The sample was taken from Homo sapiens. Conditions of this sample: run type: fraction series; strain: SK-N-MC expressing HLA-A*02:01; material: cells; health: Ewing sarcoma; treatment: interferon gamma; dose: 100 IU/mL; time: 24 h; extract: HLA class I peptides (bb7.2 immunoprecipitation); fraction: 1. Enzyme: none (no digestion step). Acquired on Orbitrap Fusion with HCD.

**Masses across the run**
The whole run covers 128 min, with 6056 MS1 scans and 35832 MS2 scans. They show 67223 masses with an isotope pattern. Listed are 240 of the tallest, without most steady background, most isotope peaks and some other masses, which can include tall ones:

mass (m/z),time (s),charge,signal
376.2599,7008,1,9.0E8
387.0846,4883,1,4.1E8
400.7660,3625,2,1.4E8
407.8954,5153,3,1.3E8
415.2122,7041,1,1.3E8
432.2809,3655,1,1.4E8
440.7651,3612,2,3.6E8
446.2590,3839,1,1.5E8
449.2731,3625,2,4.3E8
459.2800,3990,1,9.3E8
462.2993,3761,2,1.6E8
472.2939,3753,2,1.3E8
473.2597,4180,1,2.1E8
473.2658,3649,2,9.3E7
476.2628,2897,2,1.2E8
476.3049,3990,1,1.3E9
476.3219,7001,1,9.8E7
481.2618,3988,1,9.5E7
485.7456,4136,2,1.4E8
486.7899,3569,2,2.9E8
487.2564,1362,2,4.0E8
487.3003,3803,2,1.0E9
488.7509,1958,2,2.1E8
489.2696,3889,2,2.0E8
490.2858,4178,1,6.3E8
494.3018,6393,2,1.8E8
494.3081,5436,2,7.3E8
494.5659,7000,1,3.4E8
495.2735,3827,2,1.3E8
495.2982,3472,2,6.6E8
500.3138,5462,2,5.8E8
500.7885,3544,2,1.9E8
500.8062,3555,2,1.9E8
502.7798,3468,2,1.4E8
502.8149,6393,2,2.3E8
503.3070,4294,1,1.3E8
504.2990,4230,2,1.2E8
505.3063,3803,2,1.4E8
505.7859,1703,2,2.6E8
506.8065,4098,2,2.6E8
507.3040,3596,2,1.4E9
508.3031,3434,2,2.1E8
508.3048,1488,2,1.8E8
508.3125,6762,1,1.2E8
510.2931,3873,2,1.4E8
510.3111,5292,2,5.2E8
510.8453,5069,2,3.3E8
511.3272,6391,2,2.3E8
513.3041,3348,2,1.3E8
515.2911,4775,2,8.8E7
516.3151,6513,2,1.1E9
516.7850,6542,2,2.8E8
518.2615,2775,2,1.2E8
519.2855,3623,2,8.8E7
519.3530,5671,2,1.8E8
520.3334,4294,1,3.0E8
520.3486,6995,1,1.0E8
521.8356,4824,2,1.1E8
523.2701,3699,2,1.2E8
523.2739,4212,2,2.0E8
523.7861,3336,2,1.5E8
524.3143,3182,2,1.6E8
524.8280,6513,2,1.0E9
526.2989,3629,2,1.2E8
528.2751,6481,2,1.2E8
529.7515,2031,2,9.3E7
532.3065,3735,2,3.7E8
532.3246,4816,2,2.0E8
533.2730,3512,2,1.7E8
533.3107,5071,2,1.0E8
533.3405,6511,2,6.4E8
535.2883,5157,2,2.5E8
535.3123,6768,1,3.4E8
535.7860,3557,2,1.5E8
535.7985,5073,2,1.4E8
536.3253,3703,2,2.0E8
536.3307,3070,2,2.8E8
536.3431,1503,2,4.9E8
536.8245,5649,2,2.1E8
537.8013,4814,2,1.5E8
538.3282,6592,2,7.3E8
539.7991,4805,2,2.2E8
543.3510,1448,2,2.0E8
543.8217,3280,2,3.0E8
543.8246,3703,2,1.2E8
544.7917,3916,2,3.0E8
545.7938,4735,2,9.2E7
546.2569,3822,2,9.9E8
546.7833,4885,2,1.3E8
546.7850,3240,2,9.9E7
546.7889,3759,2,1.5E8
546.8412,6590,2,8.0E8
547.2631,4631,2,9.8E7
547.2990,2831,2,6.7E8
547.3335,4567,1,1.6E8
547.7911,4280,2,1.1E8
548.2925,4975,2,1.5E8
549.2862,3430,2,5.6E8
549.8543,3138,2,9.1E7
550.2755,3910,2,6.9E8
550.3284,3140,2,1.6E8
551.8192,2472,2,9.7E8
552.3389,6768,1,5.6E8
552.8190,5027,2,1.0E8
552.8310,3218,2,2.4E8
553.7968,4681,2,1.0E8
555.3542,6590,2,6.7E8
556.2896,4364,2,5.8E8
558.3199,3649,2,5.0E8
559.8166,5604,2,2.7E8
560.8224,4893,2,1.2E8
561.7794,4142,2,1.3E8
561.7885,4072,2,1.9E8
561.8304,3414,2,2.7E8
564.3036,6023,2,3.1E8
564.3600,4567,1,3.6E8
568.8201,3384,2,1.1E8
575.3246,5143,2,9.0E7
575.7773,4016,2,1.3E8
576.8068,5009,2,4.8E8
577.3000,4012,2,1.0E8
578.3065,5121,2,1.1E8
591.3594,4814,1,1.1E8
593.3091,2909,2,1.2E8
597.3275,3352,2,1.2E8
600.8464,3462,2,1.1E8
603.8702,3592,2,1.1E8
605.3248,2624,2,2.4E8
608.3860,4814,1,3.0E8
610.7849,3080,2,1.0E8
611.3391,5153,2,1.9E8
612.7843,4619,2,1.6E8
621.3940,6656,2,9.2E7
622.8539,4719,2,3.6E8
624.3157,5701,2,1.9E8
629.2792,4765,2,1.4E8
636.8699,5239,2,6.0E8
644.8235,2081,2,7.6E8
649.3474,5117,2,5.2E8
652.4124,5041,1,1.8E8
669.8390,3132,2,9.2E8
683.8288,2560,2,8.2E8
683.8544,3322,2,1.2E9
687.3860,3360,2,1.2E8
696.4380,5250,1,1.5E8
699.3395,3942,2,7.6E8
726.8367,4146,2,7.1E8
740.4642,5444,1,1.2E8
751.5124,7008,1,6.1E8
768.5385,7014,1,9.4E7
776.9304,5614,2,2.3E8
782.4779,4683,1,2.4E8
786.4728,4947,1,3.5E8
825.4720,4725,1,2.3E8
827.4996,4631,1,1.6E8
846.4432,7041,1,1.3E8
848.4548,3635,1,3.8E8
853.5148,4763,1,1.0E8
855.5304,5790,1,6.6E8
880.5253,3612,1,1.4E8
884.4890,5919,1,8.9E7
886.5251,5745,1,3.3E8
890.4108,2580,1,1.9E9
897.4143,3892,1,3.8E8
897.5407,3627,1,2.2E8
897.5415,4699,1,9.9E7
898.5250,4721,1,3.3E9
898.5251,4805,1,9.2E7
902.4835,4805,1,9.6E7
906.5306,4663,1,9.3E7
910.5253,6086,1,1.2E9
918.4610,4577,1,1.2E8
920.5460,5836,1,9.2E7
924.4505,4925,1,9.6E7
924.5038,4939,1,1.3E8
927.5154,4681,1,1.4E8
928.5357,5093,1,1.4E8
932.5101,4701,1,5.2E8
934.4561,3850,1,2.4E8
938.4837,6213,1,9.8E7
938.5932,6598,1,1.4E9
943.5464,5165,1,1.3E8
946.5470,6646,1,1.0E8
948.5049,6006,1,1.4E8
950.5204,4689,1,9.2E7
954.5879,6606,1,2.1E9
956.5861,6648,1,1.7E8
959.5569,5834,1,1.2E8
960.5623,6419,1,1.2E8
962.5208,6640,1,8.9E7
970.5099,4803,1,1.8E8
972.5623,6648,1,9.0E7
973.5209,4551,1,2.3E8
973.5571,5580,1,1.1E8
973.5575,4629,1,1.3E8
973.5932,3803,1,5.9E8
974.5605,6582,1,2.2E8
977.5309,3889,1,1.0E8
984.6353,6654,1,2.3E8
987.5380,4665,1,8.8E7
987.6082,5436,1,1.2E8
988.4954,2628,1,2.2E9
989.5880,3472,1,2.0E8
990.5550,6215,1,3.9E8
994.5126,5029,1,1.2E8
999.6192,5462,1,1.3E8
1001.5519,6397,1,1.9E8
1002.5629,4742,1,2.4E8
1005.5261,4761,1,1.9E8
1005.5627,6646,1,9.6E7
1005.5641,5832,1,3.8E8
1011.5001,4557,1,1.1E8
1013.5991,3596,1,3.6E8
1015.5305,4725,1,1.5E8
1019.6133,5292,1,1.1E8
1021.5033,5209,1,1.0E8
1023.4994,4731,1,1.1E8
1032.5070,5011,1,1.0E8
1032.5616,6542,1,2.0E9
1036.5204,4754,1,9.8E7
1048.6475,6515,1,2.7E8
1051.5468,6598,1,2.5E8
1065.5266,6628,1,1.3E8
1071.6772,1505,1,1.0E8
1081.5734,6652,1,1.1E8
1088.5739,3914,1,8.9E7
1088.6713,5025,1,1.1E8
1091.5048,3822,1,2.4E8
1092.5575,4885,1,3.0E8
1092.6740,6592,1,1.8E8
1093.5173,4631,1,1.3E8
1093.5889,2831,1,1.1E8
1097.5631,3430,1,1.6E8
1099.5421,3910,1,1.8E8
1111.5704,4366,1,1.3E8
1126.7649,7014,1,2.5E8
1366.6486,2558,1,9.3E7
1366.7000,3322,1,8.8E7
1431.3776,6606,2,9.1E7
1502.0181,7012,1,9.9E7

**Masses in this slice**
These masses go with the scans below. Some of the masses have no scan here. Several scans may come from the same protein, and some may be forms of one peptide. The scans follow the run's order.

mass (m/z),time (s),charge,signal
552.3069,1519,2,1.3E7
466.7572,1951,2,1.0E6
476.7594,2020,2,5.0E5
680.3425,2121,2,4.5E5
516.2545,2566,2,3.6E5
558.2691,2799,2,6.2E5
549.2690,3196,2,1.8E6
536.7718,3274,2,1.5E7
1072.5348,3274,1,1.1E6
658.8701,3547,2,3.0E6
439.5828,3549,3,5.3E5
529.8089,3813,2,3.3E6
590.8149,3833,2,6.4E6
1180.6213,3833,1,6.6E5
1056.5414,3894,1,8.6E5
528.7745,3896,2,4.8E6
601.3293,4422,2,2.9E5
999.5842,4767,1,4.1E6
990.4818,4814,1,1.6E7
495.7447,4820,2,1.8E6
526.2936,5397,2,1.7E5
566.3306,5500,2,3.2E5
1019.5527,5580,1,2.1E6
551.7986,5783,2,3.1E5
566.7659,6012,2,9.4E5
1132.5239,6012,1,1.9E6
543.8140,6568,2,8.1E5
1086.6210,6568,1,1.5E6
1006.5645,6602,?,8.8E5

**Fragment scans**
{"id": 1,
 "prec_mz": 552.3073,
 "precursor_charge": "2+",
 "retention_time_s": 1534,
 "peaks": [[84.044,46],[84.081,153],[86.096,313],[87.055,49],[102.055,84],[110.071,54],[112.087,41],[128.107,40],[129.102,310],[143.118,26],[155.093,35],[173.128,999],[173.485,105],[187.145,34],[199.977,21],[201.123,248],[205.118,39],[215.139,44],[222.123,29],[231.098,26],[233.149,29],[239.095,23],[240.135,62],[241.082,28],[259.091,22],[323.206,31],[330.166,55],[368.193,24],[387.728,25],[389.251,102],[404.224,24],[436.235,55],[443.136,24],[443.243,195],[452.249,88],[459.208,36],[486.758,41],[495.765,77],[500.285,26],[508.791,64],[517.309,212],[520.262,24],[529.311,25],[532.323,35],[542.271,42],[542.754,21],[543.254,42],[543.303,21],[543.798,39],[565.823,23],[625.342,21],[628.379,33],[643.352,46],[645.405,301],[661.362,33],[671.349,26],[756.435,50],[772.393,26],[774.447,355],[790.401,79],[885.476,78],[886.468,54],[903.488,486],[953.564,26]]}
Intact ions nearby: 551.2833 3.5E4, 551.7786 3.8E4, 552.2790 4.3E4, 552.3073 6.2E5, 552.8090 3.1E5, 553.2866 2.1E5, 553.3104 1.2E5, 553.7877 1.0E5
Peak assignments:
233.15,y2 +TL
389.25,y3 +R
517.31,y4 +Q
645.41,y5 +K
323.21,y5²⁺
774.45,y6 +E
387.73,y6²⁺
903.49,y7 +E
452.25,y7²⁺
508.79,y8²⁺ +L
201.12,b2 +SL
330.17,b3 +E
459.21,b4 +E
436.24,b7²⁺ +KQR
486.76,b8²⁺ +T
215.14,y2-H2O
500.29,y4-NH3
628.38,y5-NH3
756.44,y6-H2O
885.48,y7-H2O
886.47,y7-NH3
443.24,y7-H2O²⁺
173.13,a2
543.30,precursor-H2O²⁺
543.80,precursor-NH3²⁺
231.10,internal-EE-CO
241.08,internal-EE-H2O
259.09,internal-EE
84.04,imm(E-H2O)
84.08,imm(K-NH3)
86.10,imm(L/I)
102.06,imm(E)
112.09,imm(R-NH3)
Possible peptides:
  SLEEKQRTL: 99%
Protein: ESF1 homolog (ESF1, Q9H501)

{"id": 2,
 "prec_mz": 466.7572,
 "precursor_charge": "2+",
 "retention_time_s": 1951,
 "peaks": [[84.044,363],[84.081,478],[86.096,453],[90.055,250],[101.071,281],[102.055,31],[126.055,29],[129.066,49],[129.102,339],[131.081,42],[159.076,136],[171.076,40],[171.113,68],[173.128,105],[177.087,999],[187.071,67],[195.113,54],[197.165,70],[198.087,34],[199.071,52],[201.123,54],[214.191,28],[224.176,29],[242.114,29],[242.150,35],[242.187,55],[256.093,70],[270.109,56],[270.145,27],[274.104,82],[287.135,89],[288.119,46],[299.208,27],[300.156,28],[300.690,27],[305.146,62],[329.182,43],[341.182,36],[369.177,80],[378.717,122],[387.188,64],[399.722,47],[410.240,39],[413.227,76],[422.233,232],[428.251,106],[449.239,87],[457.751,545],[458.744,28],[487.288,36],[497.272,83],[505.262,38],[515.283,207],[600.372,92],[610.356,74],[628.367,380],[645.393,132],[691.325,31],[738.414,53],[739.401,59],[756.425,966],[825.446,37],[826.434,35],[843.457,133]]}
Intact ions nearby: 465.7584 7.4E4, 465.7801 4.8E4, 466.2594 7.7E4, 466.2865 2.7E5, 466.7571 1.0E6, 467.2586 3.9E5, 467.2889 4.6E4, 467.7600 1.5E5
Peak assignments:
90.06,y1 +A
177.09,y2 +S
305.15,y3 +Q
505.26,y5 +SL
691.33,y7 +GE
242.19,b2 +KL
299.21,b3 +G
428.25,b4 +E
515.28,b5 +S
628.37,b6 +L
756.43,b7 +Q
378.72,b7²⁺
843.46,b8 +S
422.23,b8²⁺
159.08,y2-H2O
287.14,y3-H2O
288.12,y3-NH3
224.18,b2-H2O
410.24,b4-H2O
497.27,b5-H2O
610.36,b6-H2O
738.41,b7-H2O
739.40,b7-NH3
825.45,b8-H2O
826.43,b8-NH3
413.23,b8-H2O²⁺
214.19,a2
487.29,a5
600.37,a6
457.75,precursor-H2O²⁺
171.11,internal-LG
173.13,internal-SL-CO
187.07,internal-GE
201.12,internal-SL
242.15,internal-LQ
256.09,internal-GES-H2O
274.10,internal-GES
300.16,internal-LGE
329.18,internal-SLQ
387.19,internal-LGES
84.04,imm(E-H2O)
84.08,imm(K-NH3)
86.10,imm(L/I)
101.07,imm(Q)
102.06,imm(E)
Possible peptides:
  KLGESLQSA: 99%
Protein: Kinesin-like protein KIF20A (KIF20A, O95235)

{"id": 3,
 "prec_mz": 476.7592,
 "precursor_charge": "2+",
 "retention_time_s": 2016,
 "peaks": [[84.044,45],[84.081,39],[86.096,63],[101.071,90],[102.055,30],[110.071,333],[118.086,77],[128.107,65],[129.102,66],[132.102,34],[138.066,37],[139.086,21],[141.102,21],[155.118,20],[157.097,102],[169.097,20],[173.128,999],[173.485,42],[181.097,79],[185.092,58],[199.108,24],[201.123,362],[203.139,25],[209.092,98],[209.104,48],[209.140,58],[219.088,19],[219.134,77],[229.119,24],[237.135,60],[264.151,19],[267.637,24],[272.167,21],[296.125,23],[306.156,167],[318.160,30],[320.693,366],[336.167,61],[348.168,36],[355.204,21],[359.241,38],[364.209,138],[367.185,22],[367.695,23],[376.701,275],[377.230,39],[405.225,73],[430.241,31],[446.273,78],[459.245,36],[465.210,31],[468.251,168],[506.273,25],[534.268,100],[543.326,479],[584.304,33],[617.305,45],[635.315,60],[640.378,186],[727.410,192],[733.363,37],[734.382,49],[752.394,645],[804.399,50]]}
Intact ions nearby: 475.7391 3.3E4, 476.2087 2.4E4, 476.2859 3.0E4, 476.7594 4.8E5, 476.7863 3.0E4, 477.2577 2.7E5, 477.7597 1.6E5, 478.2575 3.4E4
Peak assignments:
118.09,y1 +V
219.13,y2 +T
584.30,y5 +HVE
752.39,y7 +PA
376.70,y7²⁺
201.12,b2 +TV
506.27,b5 +PAH
734.38,b7 +VE
367.70,b7²⁺
173.13,a2
141.10,internal-PA-CO
169.10,internal-PA
209.10,internal-AH
209.14,internal-HV-CO
229.12,internal-VE
237.14,internal-HV
306.16,internal-PAH
405.23,internal-VPAH
534.27,internal-PAHVE
635.32,internal-PAHVET
84.04,imm(E-H2O)
102.06,imm(E)
110.07,imm(H)
Possible peptides:
  TVPAHVETV: 75%
  TVPAHEVTV: 5%
Two adjacent residues could be the other way round.
Protein: Cell division cycle and apoptosis regulator protein 1 (CCAR1, Q8IX12), if the peptide is right

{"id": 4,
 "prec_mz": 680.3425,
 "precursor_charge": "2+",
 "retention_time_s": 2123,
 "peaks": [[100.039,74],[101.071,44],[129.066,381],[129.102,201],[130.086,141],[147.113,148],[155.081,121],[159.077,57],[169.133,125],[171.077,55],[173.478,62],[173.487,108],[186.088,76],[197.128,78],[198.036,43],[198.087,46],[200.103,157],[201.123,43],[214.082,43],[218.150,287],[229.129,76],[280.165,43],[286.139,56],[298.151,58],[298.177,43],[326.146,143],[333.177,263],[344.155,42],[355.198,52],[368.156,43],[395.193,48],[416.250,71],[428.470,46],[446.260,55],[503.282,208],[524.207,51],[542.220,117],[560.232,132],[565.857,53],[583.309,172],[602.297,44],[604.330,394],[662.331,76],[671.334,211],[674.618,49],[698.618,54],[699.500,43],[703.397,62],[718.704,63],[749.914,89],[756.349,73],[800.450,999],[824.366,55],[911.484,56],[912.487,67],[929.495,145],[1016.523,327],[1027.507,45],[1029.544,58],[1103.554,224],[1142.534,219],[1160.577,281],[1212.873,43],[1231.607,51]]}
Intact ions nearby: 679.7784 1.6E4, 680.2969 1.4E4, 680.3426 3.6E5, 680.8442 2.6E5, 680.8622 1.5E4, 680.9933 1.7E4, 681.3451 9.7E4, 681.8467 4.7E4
Peak assignments: none
Possible peptides: no confident match

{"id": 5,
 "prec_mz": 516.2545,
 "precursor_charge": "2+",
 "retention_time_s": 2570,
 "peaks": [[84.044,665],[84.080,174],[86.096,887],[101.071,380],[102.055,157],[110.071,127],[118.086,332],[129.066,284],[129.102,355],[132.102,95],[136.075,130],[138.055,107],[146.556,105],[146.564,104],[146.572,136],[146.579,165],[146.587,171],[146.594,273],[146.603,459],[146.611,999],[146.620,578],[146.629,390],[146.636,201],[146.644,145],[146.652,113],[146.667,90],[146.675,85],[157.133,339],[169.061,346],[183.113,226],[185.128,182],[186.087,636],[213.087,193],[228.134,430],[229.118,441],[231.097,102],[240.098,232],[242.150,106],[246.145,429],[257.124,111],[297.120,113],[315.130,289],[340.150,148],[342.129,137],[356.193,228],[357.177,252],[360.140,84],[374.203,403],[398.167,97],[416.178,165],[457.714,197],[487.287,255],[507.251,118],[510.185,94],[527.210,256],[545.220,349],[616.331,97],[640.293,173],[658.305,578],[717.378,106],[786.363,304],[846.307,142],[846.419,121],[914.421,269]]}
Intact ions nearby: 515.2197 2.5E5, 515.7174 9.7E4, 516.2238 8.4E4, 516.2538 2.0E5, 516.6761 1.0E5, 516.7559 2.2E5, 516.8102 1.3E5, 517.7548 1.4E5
Peak assignments:
118.09,y1 +V
246.15,y2 +Q
374.20,y3 +Q
487.29,y4 +I
616.33,y5 +E
717.38,y6 +T
846.42,y7 +E
186.09,b2 +GQ
315.13,b3 +E
416.18,b4 +T
545.22,b5 +E
658.31,b6 +I
786.36,b7 +Q
914.42,b8 +Q
228.13,y2-H2O
229.12,y2-NH3
356.19,y3-H2O
357.18,y3-NH3
169.06,b2-NH3
297.12,b3-H2O
398.17,b4-H2O
527.21,b5-H2O
640.29,b6-H2O
507.25,precursor-H2O²⁺
213.09,internal-ET-H2O
231.10,internal-ET
242.15,internal-IQ
257.12,internal-QQ
342.13,internal-ETE-H2O
360.14,internal-ETE
84.04,imm(E-H2O)
86.10,imm(L/I)
101.07,imm(Q)
102.06,imm(E)
Possible peptides:
  GQETEIQQV: 99%
Protein: Probable ATP-dependent RNA helicase DDX60 (DDX60, Q8IY21)

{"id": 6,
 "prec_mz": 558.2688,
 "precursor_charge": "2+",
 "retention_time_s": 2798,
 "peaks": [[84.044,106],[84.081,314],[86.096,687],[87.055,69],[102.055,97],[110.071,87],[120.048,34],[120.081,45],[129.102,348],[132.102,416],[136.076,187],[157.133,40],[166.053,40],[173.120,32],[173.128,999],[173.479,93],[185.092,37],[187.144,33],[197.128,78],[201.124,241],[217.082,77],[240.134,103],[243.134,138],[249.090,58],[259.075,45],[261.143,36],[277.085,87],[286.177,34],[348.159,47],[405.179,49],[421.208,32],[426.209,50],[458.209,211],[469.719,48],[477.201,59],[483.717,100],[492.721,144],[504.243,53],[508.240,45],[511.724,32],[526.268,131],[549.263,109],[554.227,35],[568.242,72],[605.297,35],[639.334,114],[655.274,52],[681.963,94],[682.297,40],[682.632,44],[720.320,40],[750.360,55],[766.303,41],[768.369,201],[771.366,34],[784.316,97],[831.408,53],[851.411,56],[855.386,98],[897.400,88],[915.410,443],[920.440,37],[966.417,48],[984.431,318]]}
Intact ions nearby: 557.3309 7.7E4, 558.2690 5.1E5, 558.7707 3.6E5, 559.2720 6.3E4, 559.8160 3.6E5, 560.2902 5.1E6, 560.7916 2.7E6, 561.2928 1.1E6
Peak assignments:
132.10,y1 +L
261.14,y2 +E
639.33,y5 +KYS
915.41,y7 +M[Oxidation]E
458.21,y7²⁺
201.12,b2 +SL
348.16,b3 +M[Oxidation]
477.20,b4 +E
605.30,b5 +K
855.39,b7 +YS
984.43,b8 +E
492.72,b8²⁺
243.13,y2-H2O
851.41,y7-CH4SO
897.40,y7-H2O
426.21,y7-CH4SO²⁺
920.44,b8-CH4SO
966.42,b8-H2O
483.72,b8-H2O²⁺
173.13,a2
526.27,precursor-CH4SO²⁺
549.26,precursor-H2O²⁺
217.08,internal-SE
249.09,internal-M[Oxidation]E-CO
259.08,internal-M[Oxidation]E-H2O
277.09,internal-M[Oxidation]E
405.18,internal-M[Oxidation]EK
421.21,internal-EKY
508.24,internal-EKYS
568.24,internal-M[Oxidation]EKY
84.04,imm(E-H2O)
84.08,imm(K-NH3)
86.10,imm(L/I)
102.06,imm(E)
136.08,imm(Y)
Possible peptides:
  SLM[Oxidation]EKYSEL: 99%
Protein: Probable ATP-dependent RNA helicase DDX60 (DDX60, Q8IY21)

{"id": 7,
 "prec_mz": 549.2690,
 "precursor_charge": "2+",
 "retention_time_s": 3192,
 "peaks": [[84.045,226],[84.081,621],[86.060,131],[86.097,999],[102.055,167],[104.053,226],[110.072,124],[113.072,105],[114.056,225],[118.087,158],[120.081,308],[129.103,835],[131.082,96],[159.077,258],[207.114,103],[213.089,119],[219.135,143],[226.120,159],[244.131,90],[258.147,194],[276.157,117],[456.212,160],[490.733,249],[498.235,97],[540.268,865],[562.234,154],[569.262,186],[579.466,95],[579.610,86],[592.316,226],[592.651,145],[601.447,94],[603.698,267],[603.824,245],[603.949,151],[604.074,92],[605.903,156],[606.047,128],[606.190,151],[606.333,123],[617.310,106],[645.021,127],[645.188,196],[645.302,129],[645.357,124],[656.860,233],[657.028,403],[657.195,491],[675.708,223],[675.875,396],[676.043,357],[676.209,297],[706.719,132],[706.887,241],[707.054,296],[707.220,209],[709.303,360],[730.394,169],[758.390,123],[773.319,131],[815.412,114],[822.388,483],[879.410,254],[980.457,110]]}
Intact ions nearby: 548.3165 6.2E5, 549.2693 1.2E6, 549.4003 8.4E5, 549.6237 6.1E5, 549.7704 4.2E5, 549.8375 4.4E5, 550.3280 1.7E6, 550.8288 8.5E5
Peak assignments:
118.09,y1 +V
219.14,y2 +T
276.16,y3 +G
562.23,b4
709.30,b5 +F
822.39,b6 +I
879.41,b7 +G
980.46,b8 +T
490.73,b8²⁺
258.15,y3-H2O
498.24,b4-CH4SO
645.30,b5-CH4SO
758.39,b6-CH4SO
815.41,b7-CH4SO
540.27,precursor-H2O²⁺
84.05,imm(E-H2O)
86.10,imm(L/I)
102.06,imm(E)
104.05,imm(M)
120.08,imm(F)
Possible peptides:
  RM[Oxidation]EEFIGTV: 99%
Protein: Son of sevenless homolog 1 (SOS1, Q07889)

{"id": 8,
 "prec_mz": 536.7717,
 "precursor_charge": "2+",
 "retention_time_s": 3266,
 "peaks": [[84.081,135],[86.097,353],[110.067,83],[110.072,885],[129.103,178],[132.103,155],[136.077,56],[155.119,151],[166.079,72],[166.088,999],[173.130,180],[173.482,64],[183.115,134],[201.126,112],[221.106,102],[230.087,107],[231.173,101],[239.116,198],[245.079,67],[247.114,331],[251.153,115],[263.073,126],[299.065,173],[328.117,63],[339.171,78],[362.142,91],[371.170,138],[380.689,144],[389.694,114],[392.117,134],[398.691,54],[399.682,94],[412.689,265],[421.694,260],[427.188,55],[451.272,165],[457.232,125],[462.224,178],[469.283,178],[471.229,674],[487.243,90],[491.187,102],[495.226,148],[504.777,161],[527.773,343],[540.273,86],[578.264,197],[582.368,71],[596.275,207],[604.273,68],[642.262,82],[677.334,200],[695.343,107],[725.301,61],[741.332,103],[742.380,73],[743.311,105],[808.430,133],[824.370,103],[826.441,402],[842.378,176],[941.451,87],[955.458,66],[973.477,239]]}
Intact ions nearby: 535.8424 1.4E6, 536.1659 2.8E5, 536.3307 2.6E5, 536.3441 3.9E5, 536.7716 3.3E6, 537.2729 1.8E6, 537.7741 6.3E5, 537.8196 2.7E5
Peak assignments:
132.10,y1 +L
231.17,y2 +V
469.28,y4 +HT
582.37,y5 +I
826.44,y7 +DE
973.48,y8 +M[Oxidation]
487.24,y8²⁺
247.11,b2 +VM[Oxidation]
362.14,b3 +D
491.19,b4 +E
604.27,b5 +I
741.33,b6 +H
371.17,b6²⁺
842.38,b7 +T
421.69,b7²⁺
941.45,b8 +V
471.23,b8²⁺
451.27,y4-H2O
808.43,y7-H2O
955.46,y8-H2O
183.12,b2-CH4SO
427.19,b4-CH4SO
540.27,b5-CH4SO
677.33,b6-CH4SO
824.37,b7-H2O
412.69,b7-H2O²⁺
462.22,b8-H2O²⁺
504.78,precursor-CH4SO²⁺
527.77,precursor-H2O²⁺
173.13,internal-TV-CO
201.13,internal-TV
221.11,internal-HT-H2O
239.12,internal-HT
245.08,internal-DE
251.15,internal-IH
263.07,internal-M[Oxidation]D
392.12,internal-M[Oxidation]DE
495.23,internal-DEIH
86.10,imm(L/I)
110.07,imm(H)
Possible peptides:
  VM[Oxidation]DEIHTVL: 99%
Protein: Cell division cycle and apoptosis regulator protein 1 (CCAR1, Q8IX12)

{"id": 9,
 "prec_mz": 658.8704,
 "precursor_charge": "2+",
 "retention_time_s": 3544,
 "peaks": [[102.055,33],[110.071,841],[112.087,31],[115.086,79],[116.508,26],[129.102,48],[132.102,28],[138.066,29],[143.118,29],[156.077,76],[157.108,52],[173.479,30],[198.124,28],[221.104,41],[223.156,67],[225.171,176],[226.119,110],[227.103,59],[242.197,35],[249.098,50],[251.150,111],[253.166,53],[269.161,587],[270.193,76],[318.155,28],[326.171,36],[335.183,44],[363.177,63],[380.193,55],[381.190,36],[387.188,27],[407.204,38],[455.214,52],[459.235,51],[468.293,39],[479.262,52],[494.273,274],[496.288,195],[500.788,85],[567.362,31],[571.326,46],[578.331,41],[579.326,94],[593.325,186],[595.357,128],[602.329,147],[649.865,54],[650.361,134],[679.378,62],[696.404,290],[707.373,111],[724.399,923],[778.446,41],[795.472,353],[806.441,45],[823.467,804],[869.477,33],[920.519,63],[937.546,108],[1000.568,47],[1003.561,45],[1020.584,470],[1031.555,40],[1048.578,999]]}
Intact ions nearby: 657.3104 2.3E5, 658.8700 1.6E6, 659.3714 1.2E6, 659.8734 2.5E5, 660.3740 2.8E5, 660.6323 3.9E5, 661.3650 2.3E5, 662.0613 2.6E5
Peak assignments:
132.10,y1 +L
269.16,y2 +H
494.27,y4 +PQ
270.19,b2 +RL
496.29,b4 +PE
595.36,b5 +V
724.40,b6 +E
823.47,b7 +V
920.52,b8 +P
1048.58,b9 +Q
593.33,b10²⁺ +H
251.15,y2-H2O
380.19,y3-NH3
253.17,b2-NH3
479.26,b4-NH3
578.33,b5-NH3
707.37,b6-NH3
806.44,b7-NH3
1031.56,b9-NH3
242.20,a2
468.29,a4
567.36,a5
696.40,a6
795.47,a7
1020.58,a9
649.87,precursor-H2O²⁺
650.36,precursor-NH3²⁺
198.12,internal-PQ-CO
226.12,internal-PQ
227.10,internal-PE
326.17,internal-PEV
363.18,internal-PQH
455.21,internal-PEVE
102.06,imm(E)
110.07,imm(H)
112.09,imm(R-NH3)
Possible peptides:
  RLPEVEVPQHL: 99%
Protein: Nucleobindin-1 (NUCB1, Q02818)

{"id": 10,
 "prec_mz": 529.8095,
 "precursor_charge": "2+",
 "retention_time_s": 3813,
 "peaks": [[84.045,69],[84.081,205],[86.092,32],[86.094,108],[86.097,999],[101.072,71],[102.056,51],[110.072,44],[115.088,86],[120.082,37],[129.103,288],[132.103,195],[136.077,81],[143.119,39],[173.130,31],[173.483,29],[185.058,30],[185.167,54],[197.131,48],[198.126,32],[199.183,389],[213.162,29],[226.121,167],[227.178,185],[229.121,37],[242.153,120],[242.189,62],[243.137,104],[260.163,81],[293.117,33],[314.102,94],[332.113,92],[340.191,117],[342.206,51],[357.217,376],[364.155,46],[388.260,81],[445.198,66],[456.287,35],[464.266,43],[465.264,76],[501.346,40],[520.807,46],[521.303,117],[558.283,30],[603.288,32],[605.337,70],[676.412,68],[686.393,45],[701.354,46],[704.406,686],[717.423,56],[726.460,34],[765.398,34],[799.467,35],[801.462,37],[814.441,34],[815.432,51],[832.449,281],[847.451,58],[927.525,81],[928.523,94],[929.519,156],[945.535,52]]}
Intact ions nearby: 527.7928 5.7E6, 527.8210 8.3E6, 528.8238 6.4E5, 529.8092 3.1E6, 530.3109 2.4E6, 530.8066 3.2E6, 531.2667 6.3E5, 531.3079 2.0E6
Peak assignments:
132.10,y1 +I
260.16,y2 +Q
388.26,y3 +K
501.35,y4 +L
717.42,y6 +SE
832.45,y7 +D
945.54,y8 +L
227.18,b2 +LL
342.21,b3 +D
558.28,b5 +SE
799.47,b7 +LK
927.53,b8 +Q
464.27,b8²⁺
242.15,y2-H2O
243.14,y2-NH3
814.44,y7-H2O
815.43,y7-NH3
199.18,a2
520.81,precursor-H2O²⁺
521.30,precursor-NH3²⁺
229.12,internal-LD
242.19,internal-LK
314.10,internal-DSE-H2O
332.11,internal-DSE
445.20,internal-LDSE
84.05,imm(E-H2O)
84.08,imm(K-NH3)
86.10,imm(L/I)
101.07,imm(Q)
102.06,imm(E)
928.52,b8 iso1
Possible peptides:
  LLDSELKQI: 99%
Protein: Exocyst complex component 6 (EXOC6, Q8TAG9)

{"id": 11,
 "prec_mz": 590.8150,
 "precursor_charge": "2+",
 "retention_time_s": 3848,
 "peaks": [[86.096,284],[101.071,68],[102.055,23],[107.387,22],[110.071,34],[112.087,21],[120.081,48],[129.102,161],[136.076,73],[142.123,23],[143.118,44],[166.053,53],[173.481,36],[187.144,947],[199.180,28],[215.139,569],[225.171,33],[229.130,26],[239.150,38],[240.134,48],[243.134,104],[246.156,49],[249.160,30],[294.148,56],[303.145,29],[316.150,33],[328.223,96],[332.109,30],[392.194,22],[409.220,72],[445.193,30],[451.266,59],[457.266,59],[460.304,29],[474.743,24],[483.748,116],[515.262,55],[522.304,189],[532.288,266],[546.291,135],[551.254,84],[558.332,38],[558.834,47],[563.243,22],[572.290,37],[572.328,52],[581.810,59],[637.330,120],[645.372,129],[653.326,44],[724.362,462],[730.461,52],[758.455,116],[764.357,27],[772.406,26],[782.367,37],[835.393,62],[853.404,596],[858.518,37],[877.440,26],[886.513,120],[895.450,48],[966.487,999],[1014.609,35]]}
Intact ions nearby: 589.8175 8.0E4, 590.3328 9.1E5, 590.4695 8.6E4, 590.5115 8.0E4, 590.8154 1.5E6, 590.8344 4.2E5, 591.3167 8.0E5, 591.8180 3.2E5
Peak assignments:
246.16,y2 +RA
409.22,y3 +Y
522.30,y4 +L
637.33,y5 +D
724.36,y6 +S
853.40,y7 +E
966.49,y8 +L
483.75,y8²⁺
215.14,b2 +TL
328.22,b3 +L
457.27,b4 +E
772.41,b7 +SDL
546.29,b9²⁺ +YR
229.13,y2-NH3
392.19,y3-NH3
835.39,y7-H2O
474.74,y8-H2O²⁺
187.14,a2
581.81,precursor-H2O²⁺
243.13,internal-LE
316.15,internal-SDL
332.11,internal-ESD
445.19,internal-LESD
86.10,imm(L/I)
102.06,imm(E)
112.09,imm(R-NH3)
136.08,imm(Y)
Possible peptides:
  TLLESDLYRA: 99%
Protein: Son of sevenless homolog 1 (SOS1, Q07889)
Looks chimeric with: RLFDLIQKM[Oxidation] [z=2] - y1 166.05, y2 294.15, b4 532.29, b5 645.37, b6 758.46, b7 886.51, b8 1014.61

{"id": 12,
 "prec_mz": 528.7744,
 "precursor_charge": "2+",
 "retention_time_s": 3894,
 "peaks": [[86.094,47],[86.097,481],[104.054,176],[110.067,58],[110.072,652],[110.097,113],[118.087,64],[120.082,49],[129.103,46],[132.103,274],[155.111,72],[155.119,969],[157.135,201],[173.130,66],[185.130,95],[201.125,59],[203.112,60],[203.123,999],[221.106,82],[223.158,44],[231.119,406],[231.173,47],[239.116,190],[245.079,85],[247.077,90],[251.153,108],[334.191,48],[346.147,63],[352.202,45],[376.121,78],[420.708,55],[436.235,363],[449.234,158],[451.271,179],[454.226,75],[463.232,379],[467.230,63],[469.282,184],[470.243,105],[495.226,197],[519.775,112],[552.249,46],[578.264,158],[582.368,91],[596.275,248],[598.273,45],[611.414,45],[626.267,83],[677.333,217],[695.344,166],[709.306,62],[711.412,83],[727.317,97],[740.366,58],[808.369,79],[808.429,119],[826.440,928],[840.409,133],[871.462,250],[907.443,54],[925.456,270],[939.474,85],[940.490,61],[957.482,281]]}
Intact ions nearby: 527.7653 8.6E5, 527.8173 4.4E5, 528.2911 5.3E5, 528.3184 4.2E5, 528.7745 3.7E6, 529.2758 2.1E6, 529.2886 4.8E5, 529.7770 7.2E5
Relative to scan 8, this peptide measures about 15.99 Da lighter. Shared peaks include that scan's y1, y2, y4, y5 and y7. Shifted by that mass, divided by the ion's charge: scan 8's b2 to 231.12, b3 to 346.15, b8 to 925.46, b8²⁺ to 463.23, y8 to 957.48.
Peak assignments:
132.10,y1 +L
231.17,y2 +V
469.28,y4 +HT
582.37,y5 +I
711.41,y6 +E
826.44,y7 +D
957.48,y8 +M
231.12,b2 +VM
346.15,b3 +D
925.46,b8
463.23,b8²⁺
451.27,y4-H2O
808.43,y7-H2O
939.47,y8-H2O
470.24,y8-H2O²⁺
808.37,b7-H2O
907.44,b8-H2O
454.23,b8-H2O²⁺
203.12,a2
519.78,precursor-H2O²⁺
173.13,internal-TV-CO
201.13,internal-TV
221.11,internal-HT-H2O
223.16,internal-IH-CO
239.12,internal-HT
245.08,internal-DE
247.08,internal-MD
251.15,internal-IH
334.19,internal-IHT-H2O
352.20,internal-IHT
376.12,internal-MDE
495.23,internal-DEIH
86.10,imm(L/I)
104.05,imm(M)
110.07,imm(H)
Possible peptides:
  VMDEIHTVL: 99%
Protein: Cell division cycle and apoptosis regulator protein 1 (CCAR1, Q8IX12)

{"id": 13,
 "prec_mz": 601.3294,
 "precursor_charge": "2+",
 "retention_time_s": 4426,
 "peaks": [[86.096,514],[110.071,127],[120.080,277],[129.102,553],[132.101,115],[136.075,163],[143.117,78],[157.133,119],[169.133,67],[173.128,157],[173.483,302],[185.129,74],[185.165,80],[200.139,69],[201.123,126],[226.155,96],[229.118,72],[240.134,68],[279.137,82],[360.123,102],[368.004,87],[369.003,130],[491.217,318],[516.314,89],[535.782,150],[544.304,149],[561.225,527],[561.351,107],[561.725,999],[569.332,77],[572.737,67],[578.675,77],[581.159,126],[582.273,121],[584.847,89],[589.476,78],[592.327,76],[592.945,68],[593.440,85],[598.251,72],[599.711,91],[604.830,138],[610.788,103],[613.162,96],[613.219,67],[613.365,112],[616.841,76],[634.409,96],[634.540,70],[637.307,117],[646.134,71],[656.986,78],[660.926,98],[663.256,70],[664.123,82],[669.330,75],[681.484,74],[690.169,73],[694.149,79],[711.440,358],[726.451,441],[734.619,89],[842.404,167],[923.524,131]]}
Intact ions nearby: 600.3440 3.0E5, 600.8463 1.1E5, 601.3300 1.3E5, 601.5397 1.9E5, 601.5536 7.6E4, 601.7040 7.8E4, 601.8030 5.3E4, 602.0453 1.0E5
Peak assignments:
132.10,y1 +L
279.14,y2 +M[Oxidation]
491.22,y4 +PD
711.44,b6
923.52,b8 +PD
535.78,b9²⁺ +M[Oxidation]
569.33,precursor-CH4SO²⁺
592.33,precursor-H2O²⁺
86.10,imm(L/I)
Possible peptides:
  KLLENIPDM[Oxidation]L: 55%
Protein: Sorting nexin-25 (SNX25, Q9H3E2), if the peptide is right

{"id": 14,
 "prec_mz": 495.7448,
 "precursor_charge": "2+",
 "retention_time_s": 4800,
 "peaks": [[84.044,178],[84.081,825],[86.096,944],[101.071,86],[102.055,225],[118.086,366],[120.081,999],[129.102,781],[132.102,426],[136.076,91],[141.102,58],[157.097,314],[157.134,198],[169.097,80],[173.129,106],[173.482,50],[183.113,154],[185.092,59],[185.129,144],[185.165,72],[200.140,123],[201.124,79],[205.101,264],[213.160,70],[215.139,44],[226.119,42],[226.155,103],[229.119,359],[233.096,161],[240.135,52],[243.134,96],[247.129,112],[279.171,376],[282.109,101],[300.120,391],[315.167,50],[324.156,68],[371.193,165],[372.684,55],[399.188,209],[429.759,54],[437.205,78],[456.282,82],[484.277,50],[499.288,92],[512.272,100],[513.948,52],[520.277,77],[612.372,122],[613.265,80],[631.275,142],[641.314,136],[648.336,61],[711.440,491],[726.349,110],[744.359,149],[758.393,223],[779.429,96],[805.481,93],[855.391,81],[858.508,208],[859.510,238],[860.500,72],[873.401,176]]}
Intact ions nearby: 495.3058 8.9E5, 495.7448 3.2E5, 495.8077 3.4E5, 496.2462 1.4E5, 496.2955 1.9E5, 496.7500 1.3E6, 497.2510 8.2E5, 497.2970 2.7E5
Peak assignments:
118.09,y1 +V
247.13,y2 +E
758.39,y7
233.10,b2 +TM
631.28,b6
744.36,b7 +L
873.40,b8 +E
229.12,y2-H2O
613.27,b6-H2O
726.35,b7-H2O
855.39,b8-H2O
205.10,a2
282.11,internal-PSD-H2O
300.12,internal-PSD
399.19,internal-PSDV
512.27,internal-PSDVL
641.31,internal-PSDVLE
84.04,imm(E-H2O)
86.10,imm(L/I)
102.06,imm(E)
Possible peptides:
  TMPSDVLEV: 98%
Protein: Eukaryotic initiation factor 4A-I (EIF4A1, P60842)

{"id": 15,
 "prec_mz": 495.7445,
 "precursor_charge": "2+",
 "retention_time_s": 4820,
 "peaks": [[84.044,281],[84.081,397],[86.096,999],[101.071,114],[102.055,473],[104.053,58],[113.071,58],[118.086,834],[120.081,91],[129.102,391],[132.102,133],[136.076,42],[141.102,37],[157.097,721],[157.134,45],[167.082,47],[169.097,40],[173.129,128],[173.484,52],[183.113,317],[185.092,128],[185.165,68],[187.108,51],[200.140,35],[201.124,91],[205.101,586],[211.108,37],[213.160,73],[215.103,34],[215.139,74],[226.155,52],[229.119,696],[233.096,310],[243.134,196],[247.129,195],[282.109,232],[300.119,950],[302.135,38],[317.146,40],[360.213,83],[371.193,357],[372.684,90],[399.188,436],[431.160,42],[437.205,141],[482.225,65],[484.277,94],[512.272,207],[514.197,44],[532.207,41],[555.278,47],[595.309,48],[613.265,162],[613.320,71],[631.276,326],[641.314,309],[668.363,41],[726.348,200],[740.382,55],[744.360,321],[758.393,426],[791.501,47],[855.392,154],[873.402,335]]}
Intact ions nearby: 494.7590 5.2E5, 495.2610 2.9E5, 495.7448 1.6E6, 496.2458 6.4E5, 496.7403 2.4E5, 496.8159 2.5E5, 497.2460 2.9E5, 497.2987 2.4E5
Same precursor as scan 14 and at about the same time. The peaks in common include that scan's b2, b6, b7, b8, y1, y2 and y7.
Peak assignments:
118.09,y1 +V
247.13,y2 +E
360.21,y3 +L
758.39,y7
233.10,b2 +TM
532.21,b5 +PSD
631.28,b6 +V
744.36,b7 +L
873.40,b8 +E
229.12,y2-H2O
740.38,y7-H2O
514.20,b5-H2O
613.27,b6-H2O
726.35,b7-H2O
855.39,b8-H2O
205.10,a2
157.10,internal-PS-CO
167.08,internal-PS-H2O
185.09,internal-PS
185.17,internal-VL-CO
187.11,internal-DV-CO
213.16,internal-VL
215.10,internal-DV
215.14,internal-LE-CO
243.13,internal-LE
282.11,internal-PSD-H2O
300.12,internal-PSD
302.14,internal-SDV
399.19,internal-PSDV
431.16,internal-MPSD
512.27,internal-PSDVL
641.31,internal-PSDVLE
84.04,imm(E-H2O)
86.10,imm(L/I)
102.06,imm(E)
104.05,imm(M)
Possible peptides:
  TMPSDVLEV: 99%
Protein: Eukaryotic initiation factor 4A-I (EIF4A1, P60842)

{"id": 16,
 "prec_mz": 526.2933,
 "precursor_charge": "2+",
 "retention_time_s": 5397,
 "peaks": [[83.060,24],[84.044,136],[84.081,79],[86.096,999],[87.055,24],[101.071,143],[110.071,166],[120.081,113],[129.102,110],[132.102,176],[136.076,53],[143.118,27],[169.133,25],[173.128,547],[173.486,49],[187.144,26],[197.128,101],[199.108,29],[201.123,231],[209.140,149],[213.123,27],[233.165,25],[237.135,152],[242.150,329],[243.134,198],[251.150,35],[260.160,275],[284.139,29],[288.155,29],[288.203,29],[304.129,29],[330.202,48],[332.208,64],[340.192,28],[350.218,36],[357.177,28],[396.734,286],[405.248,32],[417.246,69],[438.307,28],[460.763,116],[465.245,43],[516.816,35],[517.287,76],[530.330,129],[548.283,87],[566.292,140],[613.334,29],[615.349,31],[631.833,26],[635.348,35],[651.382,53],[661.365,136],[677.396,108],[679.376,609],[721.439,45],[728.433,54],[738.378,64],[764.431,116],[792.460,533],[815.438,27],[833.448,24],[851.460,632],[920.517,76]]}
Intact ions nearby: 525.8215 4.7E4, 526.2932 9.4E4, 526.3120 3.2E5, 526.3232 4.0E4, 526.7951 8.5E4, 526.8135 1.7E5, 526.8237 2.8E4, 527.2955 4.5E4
Peak assignments:
132.10,y1 +L
288.20,y2 +R
417.25,y3 +E
530.33,y4 +L
677.40,y5 +F
764.43,y6 +S
851.46,y7 +S
201.12,b2 +SL
288.16,b3 +S
833.45,y7-H2O
357.18,b4-H2O
173.13,a2
260.16,a3
517.29,precursor-H2O²⁺
243.13,internal-LE
84.04,imm(E-H2O)
86.10,imm(L/I)
120.08,imm(F)
Possible peptides:
  SLSSFLERL: 99%
Protein: Sorting nexin-25 (SNX25, Q9H3E2)
Looks chimeric with: HVLDTLIQL [z=2] - b2 237.14, b3 350.22, b4 465.25, b5 566.29, b6 679.38, b7 792.46, b8 920.52

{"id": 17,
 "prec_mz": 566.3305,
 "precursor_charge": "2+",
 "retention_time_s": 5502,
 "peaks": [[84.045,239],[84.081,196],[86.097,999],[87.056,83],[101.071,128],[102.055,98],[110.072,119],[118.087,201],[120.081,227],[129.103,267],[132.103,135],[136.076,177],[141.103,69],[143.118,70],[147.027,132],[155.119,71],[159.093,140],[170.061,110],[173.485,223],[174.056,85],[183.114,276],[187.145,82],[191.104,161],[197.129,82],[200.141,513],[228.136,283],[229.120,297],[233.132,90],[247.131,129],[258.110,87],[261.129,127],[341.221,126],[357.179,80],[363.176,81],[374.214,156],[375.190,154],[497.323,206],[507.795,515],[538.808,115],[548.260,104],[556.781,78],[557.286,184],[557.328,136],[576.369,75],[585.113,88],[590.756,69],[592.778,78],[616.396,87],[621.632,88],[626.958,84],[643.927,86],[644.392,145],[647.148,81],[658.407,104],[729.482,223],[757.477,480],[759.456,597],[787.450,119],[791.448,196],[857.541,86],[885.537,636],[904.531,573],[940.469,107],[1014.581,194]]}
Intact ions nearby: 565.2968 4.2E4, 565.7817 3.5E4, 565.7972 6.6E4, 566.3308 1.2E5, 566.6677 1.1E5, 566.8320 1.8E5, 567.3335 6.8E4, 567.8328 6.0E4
Peak assignments:
118.09,y1 +V
247.13,y2 +E
375.19,y3 +Q
791.45,y6 +RFI
904.53,y7 +L
228.14,b2 +NL
341.22,b3 +L
497.32,b4 +R
644.39,b5 +F
757.48,b6 +I
885.54,b7 +Q
1014.58,b8 +E
507.80,b8²⁺
229.12,y2-H2O
357.18,y3-H2O
87.06,a1
200.14,a2
616.40,a5
729.48,a6
857.54,a7
557.33,precursor-H2O²⁺
258.11,internal-QE
84.05,imm(E-H2O)
86.10,imm(L/I)
101.07,imm(Q)
102.06,imm(E)
120.08,imm(F)
Possible peptides:
  NLLRFIQEV: 99%
Protein: Tyrosine-protein phosphatase non-receptor type 23 (PTPN23, Q9H3S7)

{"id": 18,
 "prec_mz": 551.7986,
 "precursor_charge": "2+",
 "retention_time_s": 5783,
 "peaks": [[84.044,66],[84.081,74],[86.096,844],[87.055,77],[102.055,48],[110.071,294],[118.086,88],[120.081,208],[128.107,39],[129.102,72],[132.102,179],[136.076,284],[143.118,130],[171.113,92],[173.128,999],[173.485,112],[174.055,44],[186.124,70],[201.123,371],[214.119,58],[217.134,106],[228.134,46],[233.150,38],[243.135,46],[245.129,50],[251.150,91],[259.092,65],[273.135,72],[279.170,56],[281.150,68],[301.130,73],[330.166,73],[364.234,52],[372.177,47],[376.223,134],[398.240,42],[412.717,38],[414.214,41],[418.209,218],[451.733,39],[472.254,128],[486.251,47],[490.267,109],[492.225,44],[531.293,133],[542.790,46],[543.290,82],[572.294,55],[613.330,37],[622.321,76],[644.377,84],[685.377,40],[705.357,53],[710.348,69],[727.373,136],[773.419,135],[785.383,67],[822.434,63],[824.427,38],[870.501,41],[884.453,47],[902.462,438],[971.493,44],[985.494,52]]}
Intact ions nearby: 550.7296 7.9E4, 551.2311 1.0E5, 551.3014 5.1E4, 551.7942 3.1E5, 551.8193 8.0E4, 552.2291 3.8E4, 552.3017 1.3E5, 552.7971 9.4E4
Peak assignments:
132.10,y1 +L
279.17,y2 +F
376.22,y3 +P
490.27,y4 +N
705.36,y6 +SQ
171.11,b2 +GL
398.24,b4 +LN
613.33,b6 +SQ
727.37,b7 +N
824.43,b8 +P
971.49,b9 +F
472.25,y4-H2O
710.35,b7-NH3
143.12,a2
542.79,precursor-H2O²⁺
543.29,precursor-NH3²⁺
84.04,imm(Q-NH3)
86.10,imm(L/I)
87.06,imm(N)
120.08,imm(F)
Possible peptides:
  GLLNSQNPFL: 98%
Protein: Uncharacterized protein C3orf38 (C3orf38, Q5JPI3)
Looks chimeric with: SLEELLHYV [z=2] - y1 118.09, b2 201.12, y2 281.15, b3 330.17, y3 418.21, y4 531.29, b5 572.29, y5 644.38, b6 685.38, y6 773.42, b7 822.43, y7 902.46, b8 985.49

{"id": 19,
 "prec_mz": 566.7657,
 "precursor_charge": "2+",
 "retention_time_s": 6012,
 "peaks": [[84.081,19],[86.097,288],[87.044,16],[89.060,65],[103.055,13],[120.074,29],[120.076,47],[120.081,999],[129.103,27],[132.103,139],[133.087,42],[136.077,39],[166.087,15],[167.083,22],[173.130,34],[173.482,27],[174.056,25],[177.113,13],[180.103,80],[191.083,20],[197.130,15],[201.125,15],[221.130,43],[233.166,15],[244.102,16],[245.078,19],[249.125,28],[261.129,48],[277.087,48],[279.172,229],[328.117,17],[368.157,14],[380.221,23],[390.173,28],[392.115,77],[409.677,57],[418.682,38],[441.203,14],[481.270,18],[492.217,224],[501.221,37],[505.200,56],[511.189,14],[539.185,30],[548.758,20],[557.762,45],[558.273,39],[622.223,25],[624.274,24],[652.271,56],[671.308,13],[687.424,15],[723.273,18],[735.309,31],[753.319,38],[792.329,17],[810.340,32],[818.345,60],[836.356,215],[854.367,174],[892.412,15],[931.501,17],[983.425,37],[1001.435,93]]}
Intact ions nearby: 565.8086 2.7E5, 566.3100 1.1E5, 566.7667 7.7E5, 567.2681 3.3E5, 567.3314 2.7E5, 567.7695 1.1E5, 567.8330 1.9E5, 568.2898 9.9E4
Peak assignments:
132.10,y1 +L
279.17,y2 +F
380.22,y3 +T
481.27,y4 +T
261.13,b2 +IM[Oxidation]
390.17,b3 +E
505.20,b4 +D
652.27,b5 +F
753.32,b6 +T
854.37,b7 +T
1001.44,b8 +F
197.13,b2-CH4SO
441.20,b4-CH4SO
735.31,b6-H2O
836.36,b7-H2O
983.43,b8-H2O
624.27,a5
557.76,precursor-H2O²⁺
221.13,internal-FT-CO
245.08,internal-ED
249.13,internal-FT
277.09,internal-M[Oxidation]E
392.12,internal-M[Oxidation]ED
539.19,internal-M[Oxidation]EDF
86.10,imm(L/I)
120.08,imm(F)
Possible peptides:
  IM[Oxidation]EDFTTFL: 99%
Protein: Probable ATP-dependent RNA helicase DDX60 (DDX60, Q8IY21)

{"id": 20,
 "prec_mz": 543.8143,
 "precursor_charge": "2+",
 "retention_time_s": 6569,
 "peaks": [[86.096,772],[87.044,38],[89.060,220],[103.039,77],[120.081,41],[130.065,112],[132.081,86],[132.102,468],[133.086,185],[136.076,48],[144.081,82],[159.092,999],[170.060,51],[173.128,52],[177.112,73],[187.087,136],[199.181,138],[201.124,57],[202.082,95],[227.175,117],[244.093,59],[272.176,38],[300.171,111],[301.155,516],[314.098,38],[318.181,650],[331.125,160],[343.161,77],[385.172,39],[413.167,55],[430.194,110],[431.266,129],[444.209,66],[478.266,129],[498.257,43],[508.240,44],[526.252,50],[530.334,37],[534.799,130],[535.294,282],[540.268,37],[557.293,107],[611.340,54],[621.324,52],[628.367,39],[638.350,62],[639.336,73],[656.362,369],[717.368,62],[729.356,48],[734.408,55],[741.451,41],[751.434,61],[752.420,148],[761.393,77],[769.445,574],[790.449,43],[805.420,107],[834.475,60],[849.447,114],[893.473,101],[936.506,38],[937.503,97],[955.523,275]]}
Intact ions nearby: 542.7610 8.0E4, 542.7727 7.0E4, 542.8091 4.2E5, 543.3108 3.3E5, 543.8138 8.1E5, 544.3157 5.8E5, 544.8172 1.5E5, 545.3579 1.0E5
Peak assignments:
132.10,y1 +L
318.18,y2 +W
431.27,y3 +I
530.33,y4 +V
227.18,b2 +LL
557.29,b5 +SNE
656.36,b6 +V
769.45,b7 +I
955.52,b8 +W
300.17,y2-H2O
540.27,b5-NH3
638.35,b6-H2O
639.34,b6-NH3
751.43,b7-H2O
752.42,b7-NH3
199.18,a2
628.37,a6
741.45,a7
173.13,internal-LS-CO
201.12,internal-LS
202.08,internal-SN
244.09,internal-NE
331.13,internal-SNE
343.16,internal-NEV
430.19,internal-SNEV
444.21,internal-LSNE
86.10,imm(L/I)
159.09,imm(W)
Possible peptides:
  LLSNEVIWL: 95%
Protein: Kinesin-like protein KIF20A (KIF20A, O95235)

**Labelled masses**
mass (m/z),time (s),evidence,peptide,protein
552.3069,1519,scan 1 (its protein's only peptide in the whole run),SLEEKQRTL,ESF1 (rests on one peptide)
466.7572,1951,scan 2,KLGESLQSA,KIF20A
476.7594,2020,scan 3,TVPAHVETV (uncertain),"CCAR1, if the peptide is right"
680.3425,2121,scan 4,no label,-
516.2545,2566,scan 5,GQETEIQQV,DDX60
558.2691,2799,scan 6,SLM[Oxidation]EKYSEL,DDX60
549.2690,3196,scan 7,RM[Oxidation]EEFIGTV,SOS1
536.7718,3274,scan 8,VM[Oxidation]DEIHTVL,CCAR1
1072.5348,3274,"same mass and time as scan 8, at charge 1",VM[Oxidation]DEIHTVL,CCAR1
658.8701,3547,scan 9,RLPEVEVPQHL,NUCB1
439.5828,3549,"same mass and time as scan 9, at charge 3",RLPEVEVPQHL,NUCB1
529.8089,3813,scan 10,LLDSELKQI,EXOC6
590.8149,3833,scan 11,TLLESDLYRA,SOS1
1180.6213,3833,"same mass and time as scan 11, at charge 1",TLLESDLYRA,SOS1
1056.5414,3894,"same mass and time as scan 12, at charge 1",VMDEIHTVL,CCAR1
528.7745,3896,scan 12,VMDEIHTVL,CCAR1
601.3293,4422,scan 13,KLLENIPDM[Oxidation]L (uncertain),"SNX25, if the peptide is right"
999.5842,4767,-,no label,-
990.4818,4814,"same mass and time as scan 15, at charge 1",TMPSDVLEV,EIF4A1
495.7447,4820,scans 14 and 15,TMPSDVLEV,EIF4A1
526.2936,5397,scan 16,SLSSFLERL,SNX25
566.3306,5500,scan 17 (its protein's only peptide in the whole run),NLLRFIQEV,PTPN23 (rests on one peptide)
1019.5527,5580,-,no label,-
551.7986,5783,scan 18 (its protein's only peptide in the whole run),GLLNSQNPFL,C3orf38 (rests on one peptide)
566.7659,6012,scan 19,IM[Oxidation]EDFTTFL,DDX60
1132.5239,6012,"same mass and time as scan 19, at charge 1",IM[Oxidation]EDFTTFL,DDX60
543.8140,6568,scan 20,LLSNEVIWL,KIF20A
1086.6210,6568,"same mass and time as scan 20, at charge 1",LLSNEVIWL,KIF20A
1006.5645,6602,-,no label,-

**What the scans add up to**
- Scans 2 and 20: 2 peptides of Kinesin-like protein KIF20A (KIF20A, O95235). These scans cover residues 204-212 and 750-758 of its 890 residues.
- Scans 5, 6 and 19: 3 peptides of Probable ATP-dependent RNA helicase DDX60 (DDX60, Q8IY21). These scans cover residues 287-295, 678-686 and 1532-1540 of its 1712 residues.
- Scans 7 and 11: 2 peptides of Son of sevenless homolog 1 (SOS1, Q07889). These scans cover residues 713-721 and 789-798 of its 1333 residues.